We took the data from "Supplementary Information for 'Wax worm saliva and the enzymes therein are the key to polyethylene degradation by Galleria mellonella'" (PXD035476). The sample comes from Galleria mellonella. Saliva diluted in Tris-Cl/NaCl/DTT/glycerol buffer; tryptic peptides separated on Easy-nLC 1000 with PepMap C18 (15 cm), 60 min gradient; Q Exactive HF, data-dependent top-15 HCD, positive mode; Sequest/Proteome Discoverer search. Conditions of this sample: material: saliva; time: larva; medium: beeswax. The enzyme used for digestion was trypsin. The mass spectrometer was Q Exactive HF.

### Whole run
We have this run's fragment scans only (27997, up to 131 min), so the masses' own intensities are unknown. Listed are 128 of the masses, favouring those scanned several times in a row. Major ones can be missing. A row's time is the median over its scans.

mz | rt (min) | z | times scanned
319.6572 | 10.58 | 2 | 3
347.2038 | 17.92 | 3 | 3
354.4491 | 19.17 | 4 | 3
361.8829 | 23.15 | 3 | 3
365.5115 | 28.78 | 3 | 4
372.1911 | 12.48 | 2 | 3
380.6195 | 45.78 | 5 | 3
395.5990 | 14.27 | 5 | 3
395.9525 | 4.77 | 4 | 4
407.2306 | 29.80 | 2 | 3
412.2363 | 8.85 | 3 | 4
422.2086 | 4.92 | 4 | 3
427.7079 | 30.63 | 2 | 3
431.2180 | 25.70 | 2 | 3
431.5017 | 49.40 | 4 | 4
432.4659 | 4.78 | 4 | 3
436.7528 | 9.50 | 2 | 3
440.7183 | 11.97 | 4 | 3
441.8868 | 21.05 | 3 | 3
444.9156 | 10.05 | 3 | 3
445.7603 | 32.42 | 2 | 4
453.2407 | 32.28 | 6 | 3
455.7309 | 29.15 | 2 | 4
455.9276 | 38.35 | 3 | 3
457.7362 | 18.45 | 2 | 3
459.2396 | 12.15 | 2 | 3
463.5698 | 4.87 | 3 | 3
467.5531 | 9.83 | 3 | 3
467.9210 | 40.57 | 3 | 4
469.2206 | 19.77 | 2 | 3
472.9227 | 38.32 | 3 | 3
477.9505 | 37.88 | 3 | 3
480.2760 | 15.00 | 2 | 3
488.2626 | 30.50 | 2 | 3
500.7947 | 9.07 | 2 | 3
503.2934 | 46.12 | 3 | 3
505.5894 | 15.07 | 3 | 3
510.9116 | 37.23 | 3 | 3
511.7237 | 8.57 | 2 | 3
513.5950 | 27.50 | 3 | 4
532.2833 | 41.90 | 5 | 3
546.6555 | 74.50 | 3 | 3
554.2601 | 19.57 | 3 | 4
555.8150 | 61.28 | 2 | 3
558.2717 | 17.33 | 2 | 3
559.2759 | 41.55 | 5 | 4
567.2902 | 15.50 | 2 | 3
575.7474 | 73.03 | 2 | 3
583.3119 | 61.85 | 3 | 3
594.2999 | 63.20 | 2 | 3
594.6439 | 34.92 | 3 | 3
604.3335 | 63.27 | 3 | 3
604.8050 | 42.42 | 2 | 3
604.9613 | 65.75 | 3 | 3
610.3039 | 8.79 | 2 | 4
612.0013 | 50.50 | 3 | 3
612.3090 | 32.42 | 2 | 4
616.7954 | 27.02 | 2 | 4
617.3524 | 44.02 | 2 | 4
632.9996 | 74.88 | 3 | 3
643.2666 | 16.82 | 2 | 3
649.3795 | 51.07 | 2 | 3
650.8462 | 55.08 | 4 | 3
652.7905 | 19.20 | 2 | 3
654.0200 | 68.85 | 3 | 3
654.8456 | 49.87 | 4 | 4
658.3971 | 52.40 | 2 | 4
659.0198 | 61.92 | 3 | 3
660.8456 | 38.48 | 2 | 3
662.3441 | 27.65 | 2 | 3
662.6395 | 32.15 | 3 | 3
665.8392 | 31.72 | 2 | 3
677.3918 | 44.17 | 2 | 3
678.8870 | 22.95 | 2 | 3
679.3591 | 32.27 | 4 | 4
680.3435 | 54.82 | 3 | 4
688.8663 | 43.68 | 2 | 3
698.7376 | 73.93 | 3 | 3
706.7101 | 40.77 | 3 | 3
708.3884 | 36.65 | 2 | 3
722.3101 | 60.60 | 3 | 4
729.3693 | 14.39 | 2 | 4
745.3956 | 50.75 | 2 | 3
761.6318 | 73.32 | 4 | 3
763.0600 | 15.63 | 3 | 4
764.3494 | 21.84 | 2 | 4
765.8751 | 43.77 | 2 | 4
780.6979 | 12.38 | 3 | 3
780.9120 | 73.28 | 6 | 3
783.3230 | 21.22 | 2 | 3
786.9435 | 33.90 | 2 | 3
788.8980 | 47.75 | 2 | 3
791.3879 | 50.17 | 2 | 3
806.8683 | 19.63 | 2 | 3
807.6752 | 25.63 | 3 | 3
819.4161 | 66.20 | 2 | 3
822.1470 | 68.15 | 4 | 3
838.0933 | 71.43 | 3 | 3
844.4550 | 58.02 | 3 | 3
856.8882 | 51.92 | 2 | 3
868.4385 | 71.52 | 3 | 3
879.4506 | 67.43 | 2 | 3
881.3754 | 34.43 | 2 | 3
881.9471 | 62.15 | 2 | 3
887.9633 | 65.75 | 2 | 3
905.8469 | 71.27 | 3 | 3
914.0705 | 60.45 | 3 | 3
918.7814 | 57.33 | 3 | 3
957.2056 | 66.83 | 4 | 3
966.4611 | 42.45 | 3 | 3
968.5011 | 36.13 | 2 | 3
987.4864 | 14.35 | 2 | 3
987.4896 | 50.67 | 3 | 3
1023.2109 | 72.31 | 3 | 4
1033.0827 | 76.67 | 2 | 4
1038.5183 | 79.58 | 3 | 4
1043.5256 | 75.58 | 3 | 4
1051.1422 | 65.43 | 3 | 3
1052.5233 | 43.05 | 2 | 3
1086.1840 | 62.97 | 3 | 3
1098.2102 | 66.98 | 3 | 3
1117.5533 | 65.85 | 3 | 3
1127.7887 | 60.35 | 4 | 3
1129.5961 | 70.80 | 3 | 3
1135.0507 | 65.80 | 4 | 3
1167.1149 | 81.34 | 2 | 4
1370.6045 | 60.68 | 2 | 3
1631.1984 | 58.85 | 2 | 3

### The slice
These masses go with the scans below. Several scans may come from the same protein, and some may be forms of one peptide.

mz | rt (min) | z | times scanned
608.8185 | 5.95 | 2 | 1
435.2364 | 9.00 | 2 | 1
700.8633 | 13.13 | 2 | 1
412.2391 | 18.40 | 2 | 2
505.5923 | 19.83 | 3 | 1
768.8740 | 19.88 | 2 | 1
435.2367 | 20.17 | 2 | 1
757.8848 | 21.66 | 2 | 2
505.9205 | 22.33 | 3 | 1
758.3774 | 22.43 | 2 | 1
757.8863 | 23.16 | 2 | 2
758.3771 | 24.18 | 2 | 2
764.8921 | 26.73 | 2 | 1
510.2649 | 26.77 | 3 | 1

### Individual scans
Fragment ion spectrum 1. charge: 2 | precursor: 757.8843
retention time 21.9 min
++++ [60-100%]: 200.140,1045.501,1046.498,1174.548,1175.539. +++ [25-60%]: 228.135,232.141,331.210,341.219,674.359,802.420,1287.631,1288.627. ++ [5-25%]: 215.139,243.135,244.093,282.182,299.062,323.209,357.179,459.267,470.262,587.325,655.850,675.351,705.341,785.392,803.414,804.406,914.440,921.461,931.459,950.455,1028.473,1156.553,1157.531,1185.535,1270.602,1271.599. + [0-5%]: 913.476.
Peptide matches: {"NLLENEQSQQVGR": 0.99}
Source protein: Apolipophorin isoform X1 (LOC113521068, A0A6J1X726)
Peaks accounted for:
- 200.14: a_2
- 215.14: LE-CO internal
- 228.14: b_2
- 232.14: y_2
- 243.14: LE internal
- 244.09: EN internal
- 323.21: b_3-H2O
- 331.21: y_3
- 341.22: b_3
- 357.18: LEN internal
- 459.27: y_4
- 470.26: b_4
- 587.33: y_5
- 674.36: y_6
- 785.39: y_7-NH3
- 802.42: y_7
- 914.44: y_8-NH3
- 931.46: y_8
- 1028.47: y_9-NH3
- 1045.50: y_9
- 1046.50: y_9+i
- 1157.53: y_10-NH3
- 1174.55: y_10
- 1270.60: y_11-NH3
- 1271.60: y_11-NH3+i
- 1287.63: y_11
- 1288.63: y_11+i

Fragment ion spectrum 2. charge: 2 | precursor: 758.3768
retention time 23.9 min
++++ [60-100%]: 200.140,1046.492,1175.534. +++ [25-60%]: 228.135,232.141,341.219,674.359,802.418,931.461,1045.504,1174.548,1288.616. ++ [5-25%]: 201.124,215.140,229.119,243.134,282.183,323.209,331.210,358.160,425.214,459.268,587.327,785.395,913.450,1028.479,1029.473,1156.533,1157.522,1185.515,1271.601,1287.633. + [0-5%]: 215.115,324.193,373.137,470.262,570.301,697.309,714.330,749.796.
Relative to scan 1, the neutral mass is about 0.98 Da heavier. Recurring here: that scan's b_4, y_2, y_3, y_4, y_5, y_6, y_7 and y_8. Shifted by that mass: that scan's y_9 to 1046.49, y_10 to 1175.53, y_11 to 1288.62.
Peptide matches: {"NLLEN(deam)EQSQQVGR": 0.99}
Source protein: Apolipophorin isoform X1 (LOC113521068, A0A6J1X726)
Peaks accounted for:
- 200.14: a_2
- 215.12: y_2-NH3
- 215.14: LE-CO internal
- 228.14: b_2
- 232.14: y_2
- 243.13: LE internal
- 323.21: b_3-H2O
- 324.19: b_3-NH3
- 331.21: y_3
- 341.22: b_3
- 358.16: LEN(deam) internal
- 373.14: N(deam)EQ internal
- 459.27: y_4
- 470.26: b_4
- 570.30: y_5-NH3
- 587.33: y_5
- 674.36: y_6
- 697.31: b_6-NH3
- 714.33: b_6
- 785.40: y_7-NH3
- 802.42: y_7
- 913.45: y_8-H2O
- 931.46: y_8
- 1028.48: y_9-H2O
- 1046.49: y_9
- 1157.52: y_10-H2O
- 1175.53: y_10
- 1271.60: y_11-NH3
- 1288.62: y_11

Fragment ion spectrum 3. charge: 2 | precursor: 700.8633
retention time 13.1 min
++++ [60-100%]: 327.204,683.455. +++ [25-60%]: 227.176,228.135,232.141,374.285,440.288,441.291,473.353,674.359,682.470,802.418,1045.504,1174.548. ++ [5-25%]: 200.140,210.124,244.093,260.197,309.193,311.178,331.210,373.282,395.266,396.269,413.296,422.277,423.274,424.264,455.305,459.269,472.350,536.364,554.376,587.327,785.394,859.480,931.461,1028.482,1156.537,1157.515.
Compared with scan 1, this peptide measures about 114.04 Da lighter. Shared peaks include that scan's y_3, y_4, y_5, y_6, y_7, y_8, y_9 and y_10. Shifted by that mass: scan 1's b_3 to 227.18 (b_2 here).
Peptide matches: {"LLENEQSQQVGR": 0.99}
Source protein: Apolipophorin isoform X1 (LOC113521068, A0A6J1X726)
Peaks accounted for:
- 227.18: b_2
- 232.14: y_2
- 331.21: y_3
- 459.27: y_4
- 587.33: y_5
- 674.36: y_6
- 785.39: y_7-NH3
- 802.42: y_7
- 931.46: y_8
- 1028.48: y_9-NH3
- 1045.50: y_9
- 1156.54: y_10-H2O
- 1157.52: y_10-NH3
- 1174.55: y_10

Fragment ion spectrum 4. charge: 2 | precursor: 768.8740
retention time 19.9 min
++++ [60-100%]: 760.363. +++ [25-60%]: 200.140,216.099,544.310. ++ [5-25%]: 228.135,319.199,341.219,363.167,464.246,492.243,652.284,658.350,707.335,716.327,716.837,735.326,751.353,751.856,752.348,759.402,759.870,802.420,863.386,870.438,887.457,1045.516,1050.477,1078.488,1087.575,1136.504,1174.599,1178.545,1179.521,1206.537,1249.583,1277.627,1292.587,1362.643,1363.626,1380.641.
Compared with scan 1, this peptide measures about 21.98 Da heavier. The peaks in common include scan 1's b_2, b_3, y_7 and y_9. Moved by the same mass: that scan's b_4 to 492.24.
Peptide matches: {"NLLENEQSQQVGR + a sodium ion in place of a proton (+21.982 Da) (site open)": 0.90}
Source protein: Apolipophorin isoform X1 (LOC113521068, A0A6J1X726)
Peaks accounted for:
- 200.14: a_2
- 216.10: QS internal
- 228.14: b_2
- 341.22: b_3
- 464.25: a_4
- 492.24: b_4
- 707.34: a_6
- 735.33: b_6
- 759.87: prec-H2O²⁺
- 760.36: prec-NH3²⁺
- 802.42: y_7
- 863.39: b_7
- 1045.52: y_9
- 1078.49: b_9
- 1178.55: a_10
- 1179.52: y_10-NH3
- 1206.54: b_10
- 1292.59: y_11-NH3
- 1362.64: b_12

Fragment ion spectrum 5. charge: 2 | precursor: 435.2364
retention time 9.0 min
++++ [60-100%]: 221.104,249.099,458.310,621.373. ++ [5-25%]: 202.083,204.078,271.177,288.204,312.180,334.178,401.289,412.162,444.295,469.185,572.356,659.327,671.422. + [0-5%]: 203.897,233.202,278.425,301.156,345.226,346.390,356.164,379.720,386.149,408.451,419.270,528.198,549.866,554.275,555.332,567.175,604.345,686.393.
Peptide matches: {"(pyro)-QHYGLIR": 0.99}
Source protein: Apolipophorin isoform X1 (LOC113521068, A0A6J1X726)
Peaks accounted for:
- 221.10: a_2
- 249.10: b_2
- 271.18: y_2-NH3
- 288.20: y_2
- 334.18: YGL internal
- 379.72: y_6²⁺
- 401.29: y_3
- 412.16: b_3
- 458.31: y_4
- 469.19: b_4
- 604.35: y_5-NH3
- 621.37: y_5

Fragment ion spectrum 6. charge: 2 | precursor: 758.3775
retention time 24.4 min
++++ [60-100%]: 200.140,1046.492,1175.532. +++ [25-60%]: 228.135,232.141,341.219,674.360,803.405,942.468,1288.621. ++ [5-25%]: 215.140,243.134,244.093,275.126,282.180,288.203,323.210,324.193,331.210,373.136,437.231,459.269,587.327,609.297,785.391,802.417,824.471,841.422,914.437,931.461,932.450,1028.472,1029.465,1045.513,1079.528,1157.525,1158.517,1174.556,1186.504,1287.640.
The same precursor as scan 2. A modification may sit on another residue here, which would move the fragments between the two sites. The peaks in common include that scan's y_2, y_3, y_4, y_5, y_6, y_9, y_10 and y_11.
Peptide matches: {"NLLENEQ(deam)SQQVGR": 0.60, "NLLEN(deam)EQSQQVGR": 0.35}
The doubt is over which residue is modified.
Source protein: Apolipophorin isoform X1 (LOC113521068, A0A6J1X726)
Peaks accounted for (top candidate):
- 200.14: a_2
- 215.14: LE-CO internal
- 228.14: b_2
- 232.14: y_2
- 243.13: LE internal
- 244.09: EN internal
- 323.21: b_3-H2O
- 324.19: b_3-NH3
- 331.21: y_3
- 341.22: b_3
- 373.14: ENE internal
- 459.27: y_4
- 587.33: y_5
- 674.36: y_6
- 785.39: y_7-H2O
- 803.41: y_7
- 914.44: y_8-H2O
- 932.45: y_8
- 1028.47: y_9-H2O
- 1029.47: y_9-NH3
- 1046.49: y_9
- 1157.53: y_10-H2O
- 1158.52: y_10-NH3
- 1175.53: y_10
- 1288.62: y_11

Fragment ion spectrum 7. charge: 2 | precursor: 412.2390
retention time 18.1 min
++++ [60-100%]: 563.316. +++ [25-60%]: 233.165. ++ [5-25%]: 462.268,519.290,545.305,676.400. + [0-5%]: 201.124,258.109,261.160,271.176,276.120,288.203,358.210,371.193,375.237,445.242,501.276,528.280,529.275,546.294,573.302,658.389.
Peptide matches: {"FITSSLR": 0.99}
Source protein: Apolipophorin isoform X1 (LOC113521068, A0A6J1X726)
Peaks accounted for:
- 201.12: SL internal
- 233.17: a_2
- 258.11: TSS-H2O internal
- 261.16: b_2
- 271.18: y_2-NH3
- 276.12: TSS internal
- 288.20: y_2
- 358.21: y_3-NH3
- 375.24: y_3
- 445.24: y_4-NH3
- 462.27: y_4
- 545.31: y_5-H2O
- 546.29: y_5-NH3
- 563.32: y_5
- 658.39: y_6-H2O
- 676.40: y_6

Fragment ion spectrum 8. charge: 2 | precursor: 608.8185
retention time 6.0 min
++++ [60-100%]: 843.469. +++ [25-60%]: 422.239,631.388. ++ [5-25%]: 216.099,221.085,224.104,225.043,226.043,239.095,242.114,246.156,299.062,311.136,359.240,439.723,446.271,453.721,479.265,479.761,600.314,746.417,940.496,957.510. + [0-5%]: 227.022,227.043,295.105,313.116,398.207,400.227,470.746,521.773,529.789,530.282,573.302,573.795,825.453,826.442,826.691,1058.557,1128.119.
Peptide matches: {"ASTNPDK(cam)SLAR": 0.75}
Source protein: Apolipophorin isoform X1 (LOC113521068, A0A6J1X726), if the peptide is right
Peaks accounted for:
- 216.10: TN internal
- 242.11: b_3-H2O
- 246.16: y_2
- 359.24: y_3
- 398.21: PDK(cam) internal
- 422.24: y_7²⁺
- 446.27: y_4
- 470.75: y_8-NH3²⁺
- 479.27: y_8²⁺
- 529.79: y_9²⁺
- 573.30: y_10²⁺
- 600.31: prec-NH3²⁺
- 631.39: y_5
- 746.42: y_6
- 825.45: y_7-H2O
- 826.44: y_7-NH3
- 843.47: y_7
- 940.50: y_8-NH3
- 957.51: y_8
- 1058.56: y_9

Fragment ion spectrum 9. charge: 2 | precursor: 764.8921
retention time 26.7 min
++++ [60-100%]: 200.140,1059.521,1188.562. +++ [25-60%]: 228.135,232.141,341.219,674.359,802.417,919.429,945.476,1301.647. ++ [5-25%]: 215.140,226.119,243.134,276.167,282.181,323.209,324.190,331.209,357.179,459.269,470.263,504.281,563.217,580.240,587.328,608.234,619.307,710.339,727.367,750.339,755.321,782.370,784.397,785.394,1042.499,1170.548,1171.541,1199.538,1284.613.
Against scan 1, this peptide measures about 14.02 Da heavier. Shared peaks include scan 1's b_3, b_4, y_2, y_3, y_4, y_5, y_6 and y_7. Moved by the same mass: scan 1's y_8 to 945.48, y_9 to 1059.52, y_10 to 1188.56, y_11 to 1301.65.
Peptide matches: {"NLLENE(me)QSQQVGR": 0.90}
Source protein: Apolipophorin isoform X1 (LOC113521068, A0A6J1X726)
Peaks accounted for:
- 200.14: a_2
- 215.14: LE-CO internal
- 228.14: b_2
- 232.14: y_2
- 243.13: LE internal
- 323.21: b_3-H2O
- 324.19: b_3-NH3
- 331.21: y_3
- 341.22: b_3
- 357.18: LEN internal
- 459.27: y_4
- 470.26: b_4
- 587.33: y_5
- 674.36: y_6
- 710.34: b_6-NH3
- 727.37: b_6
- 785.39: y_7-NH3
- 802.42: y_7
- 945.48: y_8
- 1042.50: y_9-NH3
- 1059.52: y_9
- 1170.55: y_10-H2O
- 1171.54: y_10-NH3
- 1188.56: y_10
- 1284.61: y_11-NH3
- 1301.65: y_11

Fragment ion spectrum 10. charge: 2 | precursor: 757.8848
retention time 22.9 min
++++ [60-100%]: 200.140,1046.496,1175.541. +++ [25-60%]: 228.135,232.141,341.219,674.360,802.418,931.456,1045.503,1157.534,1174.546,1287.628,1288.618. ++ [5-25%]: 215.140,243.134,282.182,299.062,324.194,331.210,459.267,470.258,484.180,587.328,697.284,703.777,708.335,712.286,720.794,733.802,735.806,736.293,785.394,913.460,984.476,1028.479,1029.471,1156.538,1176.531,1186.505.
The same precursor as scan 1. Shared peaks include that scan's y_4, y_5, y_6, y_7, y_8, y_9, y_10 and y_11.
Peptide matches: {"NLLENEQSQQVGR": 0.99}
Source protein: Apolipophorin isoform X1 (LOC113521068, A0A6J1X726)
Peaks accounted for:
- 200.14: a_2
- 215.14: LE-CO internal
- 228.14: b_2
- 232.14: y_2
- 243.13: LE internal
- 324.19: b_3-NH3
- 331.21: y_3
- 341.22: b_3
- 459.27: y_4
- 470.26: b_4
- 587.33: y_5
- 674.36: y_6
- 785.39: y_7-NH3
- 802.42: y_7
- 913.46: y_8-H2O
- 931.46: y_8
- 1028.48: y_9-NH3
- 1045.50: y_9
- 1156.54: y_10-H2O
- 1174.55: y_10
- 1287.63: y_11

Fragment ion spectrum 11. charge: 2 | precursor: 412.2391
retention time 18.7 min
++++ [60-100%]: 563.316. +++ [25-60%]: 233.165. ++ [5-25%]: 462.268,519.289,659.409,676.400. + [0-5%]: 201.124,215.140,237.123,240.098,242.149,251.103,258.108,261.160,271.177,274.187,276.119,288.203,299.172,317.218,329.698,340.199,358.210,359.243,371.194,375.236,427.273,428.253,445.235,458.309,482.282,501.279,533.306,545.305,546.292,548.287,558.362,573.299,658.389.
Same precursor as scan 7. Recurring here: scan 7's b_2, y_2, y_3, y_4, y_5 and y_6.
Peptide matches: {"FITSSLR": 0.99}
Source protein: Apolipophorin isoform X1 (LOC113521068, A0A6J1X726)
Peaks accounted for:
- 201.12: SL internal
- 215.14: IT internal
- 233.17: a_2
- 258.11: TSS-H2O internal
- 261.16: b_2
- 271.18: y_2-NH3
- 276.12: TSS internal
- 288.20: y_2
- 329.70: y_6-H2O²⁺
- 358.21: y_3-NH3
- 375.24: y_3
- 462.27: y_4
- 545.31: y_5-H2O
- 546.29: y_5-NH3
- 563.32: y_5
- 658.39: y_6-H2O
- 676.40: y_6

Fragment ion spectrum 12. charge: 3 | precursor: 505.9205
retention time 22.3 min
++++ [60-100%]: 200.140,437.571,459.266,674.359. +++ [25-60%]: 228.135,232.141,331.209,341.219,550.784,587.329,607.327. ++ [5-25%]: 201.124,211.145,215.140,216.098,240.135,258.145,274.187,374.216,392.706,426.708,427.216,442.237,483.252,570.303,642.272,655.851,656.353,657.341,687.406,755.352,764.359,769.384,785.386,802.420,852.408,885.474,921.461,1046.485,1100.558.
Same neutral mass as scan 2, at another charge, but 2 min earlier. The peaks in common include scan 2's b_3, y_2, y_3, y_4, y_5, y_6, y_7 and y_9.
Peptide matches: {"NLLEN(deam)EQSQQVGR": 0.90}
Source protein: Apolipophorin isoform X1 (LOC113521068, A0A6J1X726)
Peaks accounted for:
- 200.14: a_2
- 216.10: QS internal
- 228.14: b_2
- 232.14: y_2
- 331.21: y_3
- 341.22: b_3
- 392.71: y_7-H2O²⁺
- 442.24: y_4-NH3
- 459.27: y_4
- 570.30: y_5-NH3
- 587.33: y_5
- 656.35: y_6-H2O
- 674.36: y_6
- 785.39: y_7-NH3
- 802.42: y_7
- 1046.49: y_9

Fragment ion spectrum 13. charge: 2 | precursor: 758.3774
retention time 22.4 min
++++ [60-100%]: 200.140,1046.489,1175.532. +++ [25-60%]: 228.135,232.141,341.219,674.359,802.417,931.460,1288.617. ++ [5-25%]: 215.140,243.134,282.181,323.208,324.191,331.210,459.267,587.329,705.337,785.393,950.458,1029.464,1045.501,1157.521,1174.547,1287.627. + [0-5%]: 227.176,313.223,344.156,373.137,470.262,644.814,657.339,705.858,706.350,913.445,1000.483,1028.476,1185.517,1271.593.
The same neutral mass as scan 12, in a different charge state and at about the same time. The peaks in common include scan 12's b_3, y_2, y_3, y_4, y_5, y_6, y_7 and y_9.
Peptide matches: {"NLLEN(deam)EQSQQVGR": 0.99}
Source protein: Apolipophorin isoform X1 (LOC113521068, A0A6J1X726)
Peaks accounted for:
- 200.14: a_2
- 215.14: LE-CO internal
- 227.18: LL internal
- 228.14: b_2
- 232.14: y_2
- 243.13: LE internal
- 313.22: a_3
- 323.21: b_3-H2O
- 324.19: b_3-NH3
- 331.21: y_3
- 341.22: b_3
- 344.16: QSQ internal
- 373.14: N(deam)EQ internal
- 459.27: y_4
- 470.26: b_4
- 587.33: y_5
- 644.81: y_11²⁺
- 657.34: y_6-NH3
- 674.36: y_6
- 785.39: y_7-NH3
- 802.42: y_7
- 913.45: y_8-H2O
- 931.46: y_8
- 1028.48: y_9-H2O
- 1029.46: y_9-NH3
- 1046.49: y_9
- 1157.52: y_10-H2O
- 1175.53: y_10
- 1271.59: y_11-NH3
- 1288.62: y_11

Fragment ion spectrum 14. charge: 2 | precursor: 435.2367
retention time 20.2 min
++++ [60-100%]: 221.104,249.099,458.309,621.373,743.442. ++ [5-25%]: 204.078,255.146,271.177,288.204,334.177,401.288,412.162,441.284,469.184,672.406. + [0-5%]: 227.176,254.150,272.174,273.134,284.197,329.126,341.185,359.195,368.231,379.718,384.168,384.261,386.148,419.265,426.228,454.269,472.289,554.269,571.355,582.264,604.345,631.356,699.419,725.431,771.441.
The same precursor as scan 5, but 11 min later. The peaks in common include that scan's b_2, b_3, b_4, y_2, y_3, y_4, y_5 and y_6²⁺.
Peptide matches: {"(pyro)-QHYGLIR": 0.99}
Source protein: Apolipophorin isoform X1 (LOC113521068, A0A6J1X726)
Peaks accounted for:
- 221.10: a_2
- 227.18: LI internal
- 249.10: b_2
- 271.18: y_2-NH3
- 284.20: GLI internal
- 288.20: y_2
- 334.18: YGL internal
- 379.72: y_6²⁺
- 384.17: a_3
- 384.26: y_3-NH3
- 401.29: y_3
- 412.16: b_3
- 426.23: prec-H2O²⁺
- 441.28: y_4-NH3
- 458.31: y_4
- 469.18: b_4
- 554.27: a_5
- 582.26: b_5
- 604.35: y_5-NH3
- 621.37: y_5

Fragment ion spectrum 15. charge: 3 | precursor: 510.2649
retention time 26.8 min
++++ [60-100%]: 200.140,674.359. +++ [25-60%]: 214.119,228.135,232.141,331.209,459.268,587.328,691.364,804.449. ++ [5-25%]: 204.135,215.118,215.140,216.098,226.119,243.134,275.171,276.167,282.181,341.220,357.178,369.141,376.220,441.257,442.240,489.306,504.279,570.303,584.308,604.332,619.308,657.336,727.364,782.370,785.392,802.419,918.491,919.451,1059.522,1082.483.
The same neutral mass as scan 9, at another charge and at about the same time. Shared peaks include that scan's b_6, y_2, y_3, y_4, y_5, y_6, y_7 and y_9.
Peptide matches: {"NLLENE(me)QSQQVGR": 0.85}
Source protein: Apolipophorin isoform X1 (LOC113521068, A0A6J1X726)
Peaks accounted for:
- 200.14: a_2
- 215.14: LE-CO internal
- 216.10: QS internal
- 228.14: b_2
- 232.14: y_2
- 243.13: LE internal
- 331.21: y_3
- 341.22: b_3
- 357.18: LEN internal
- 441.26: y_4-H2O
- 442.24: y_4-NH3
- 459.27: y_4
- 570.30: y_5-NH3
- 584.31: b_5
- 587.33: y_5
- 657.34: y_6-NH3
- 674.36: y_6
- 727.36: b_6
- 785.39: y_7-NH3
- 802.42: y_7
- 1059.52: y_9

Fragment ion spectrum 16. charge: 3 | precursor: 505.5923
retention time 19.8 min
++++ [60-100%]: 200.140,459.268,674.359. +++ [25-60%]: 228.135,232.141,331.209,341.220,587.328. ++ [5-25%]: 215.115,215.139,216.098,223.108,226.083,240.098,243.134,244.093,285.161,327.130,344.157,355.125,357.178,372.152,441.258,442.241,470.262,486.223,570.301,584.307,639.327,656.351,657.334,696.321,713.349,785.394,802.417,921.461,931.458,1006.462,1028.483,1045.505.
Same neutral mass as scan 10, at another charge, but 3 min earlier. The peaks in common include scan 10's y_2, y_3, y_4, y_5, y_6, y_7, y_8 and y_9.
Peptide matches: {"NLLENEQSQQVGR": 0.99}
Source protein: Apolipophorin isoform X1 (LOC113521068, A0A6J1X726)
Peaks accounted for:
- 200.14: a_2
- 215.12: y_2-NH3
- 215.14: LE-CO internal
- 216.10: QS internal
- 226.08: EN-H2O internal
- 228.14: b_2
- 232.14: y_2
- 243.13: LE internal
- 244.09: EN internal
- 331.21: y_3
- 341.22: b_3
- 344.16: QSQ internal
- 357.18: LEN internal
- 372.15: NEQ internal
- 441.26: y_4-H2O
- 442.24: y_4-NH3
- 459.27: y_4
- 470.26: b_4
- 486.22: LENE internal
- 570.30: y_5-NH3
- 584.31: b_5
- 587.33: y_5
- 656.35: y_6-H2O
- 657.33: y_6-NH3
- 674.36: y_6
- 696.32: b_6-NH3
- 713.35: b_6
- 785.39: y_7-NH3
- 802.42: y_7
- 931.46: y_8
- 1028.48: y_9-NH3
- 1045.51: y_9

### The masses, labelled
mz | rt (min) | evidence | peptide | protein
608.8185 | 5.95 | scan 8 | ASTNPDK(cam)SLAR (uncertain) | Apolipophorin isoform X1 (A0A6J1X726), if the peptide is right
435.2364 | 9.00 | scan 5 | (pyro)-QHYGLIR | Apolipophorin isoform X1 (A0A6J1X726)
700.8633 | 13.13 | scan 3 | LLENEQSQQVGR | Apolipophorin isoform X1 (A0A6J1X726)
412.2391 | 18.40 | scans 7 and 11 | FITSSLR | Apolipophorin isoform X1 (A0A6J1X726)
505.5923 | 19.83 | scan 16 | NLLENEQSQQVGR | Apolipophorin isoform X1 (A0A6J1X726)
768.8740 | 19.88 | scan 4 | NLLENEQSQQVGR + a sodium ion in place of a proton (+21.982 Da) (site open) | Apolipophorin isoform X1 (A0A6J1X726)
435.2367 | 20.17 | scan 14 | (pyro)-QHYGLIR | Apolipophorin isoform X1 (A0A6J1X726)
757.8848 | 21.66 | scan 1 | NLLENEQSQQVGR | Apolipophorin isoform X1 (A0A6J1X726)
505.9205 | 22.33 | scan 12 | NLLEN(deam)EQSQQVGR | Apolipophorin isoform X1 (A0A6J1X726)
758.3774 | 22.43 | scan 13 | NLLEN(deam)EQSQQVGR | Apolipophorin isoform X1 (A0A6J1X726)
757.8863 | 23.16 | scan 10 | NLLENEQSQQVGR | Apolipophorin isoform X1 (A0A6J1X726)
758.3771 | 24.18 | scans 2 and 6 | NLLEN(deam)EQSQQVGR | Apolipophorin isoform X1 (A0A6J1X726)
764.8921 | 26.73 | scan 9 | NLLENE(me)QSQQVGR | Apolipophorin isoform X1 (A0A6J1X726)
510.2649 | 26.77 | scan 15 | NLLENE(me)QSQQVGR | Apolipophorin isoform X1 (A0A6J1X726)

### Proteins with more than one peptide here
- Scans 1, 2, 3, 4, 5, 6, 7, 9, 10, 11, 12, 13, 14, 15 and 16: 4 peptides of Apolipophorin isoform X1 (LOC113521068, A0A6J1X726). These scans cover residues 555-574 and 589-595 of its 3305 residues. Scan 8 may belong here too.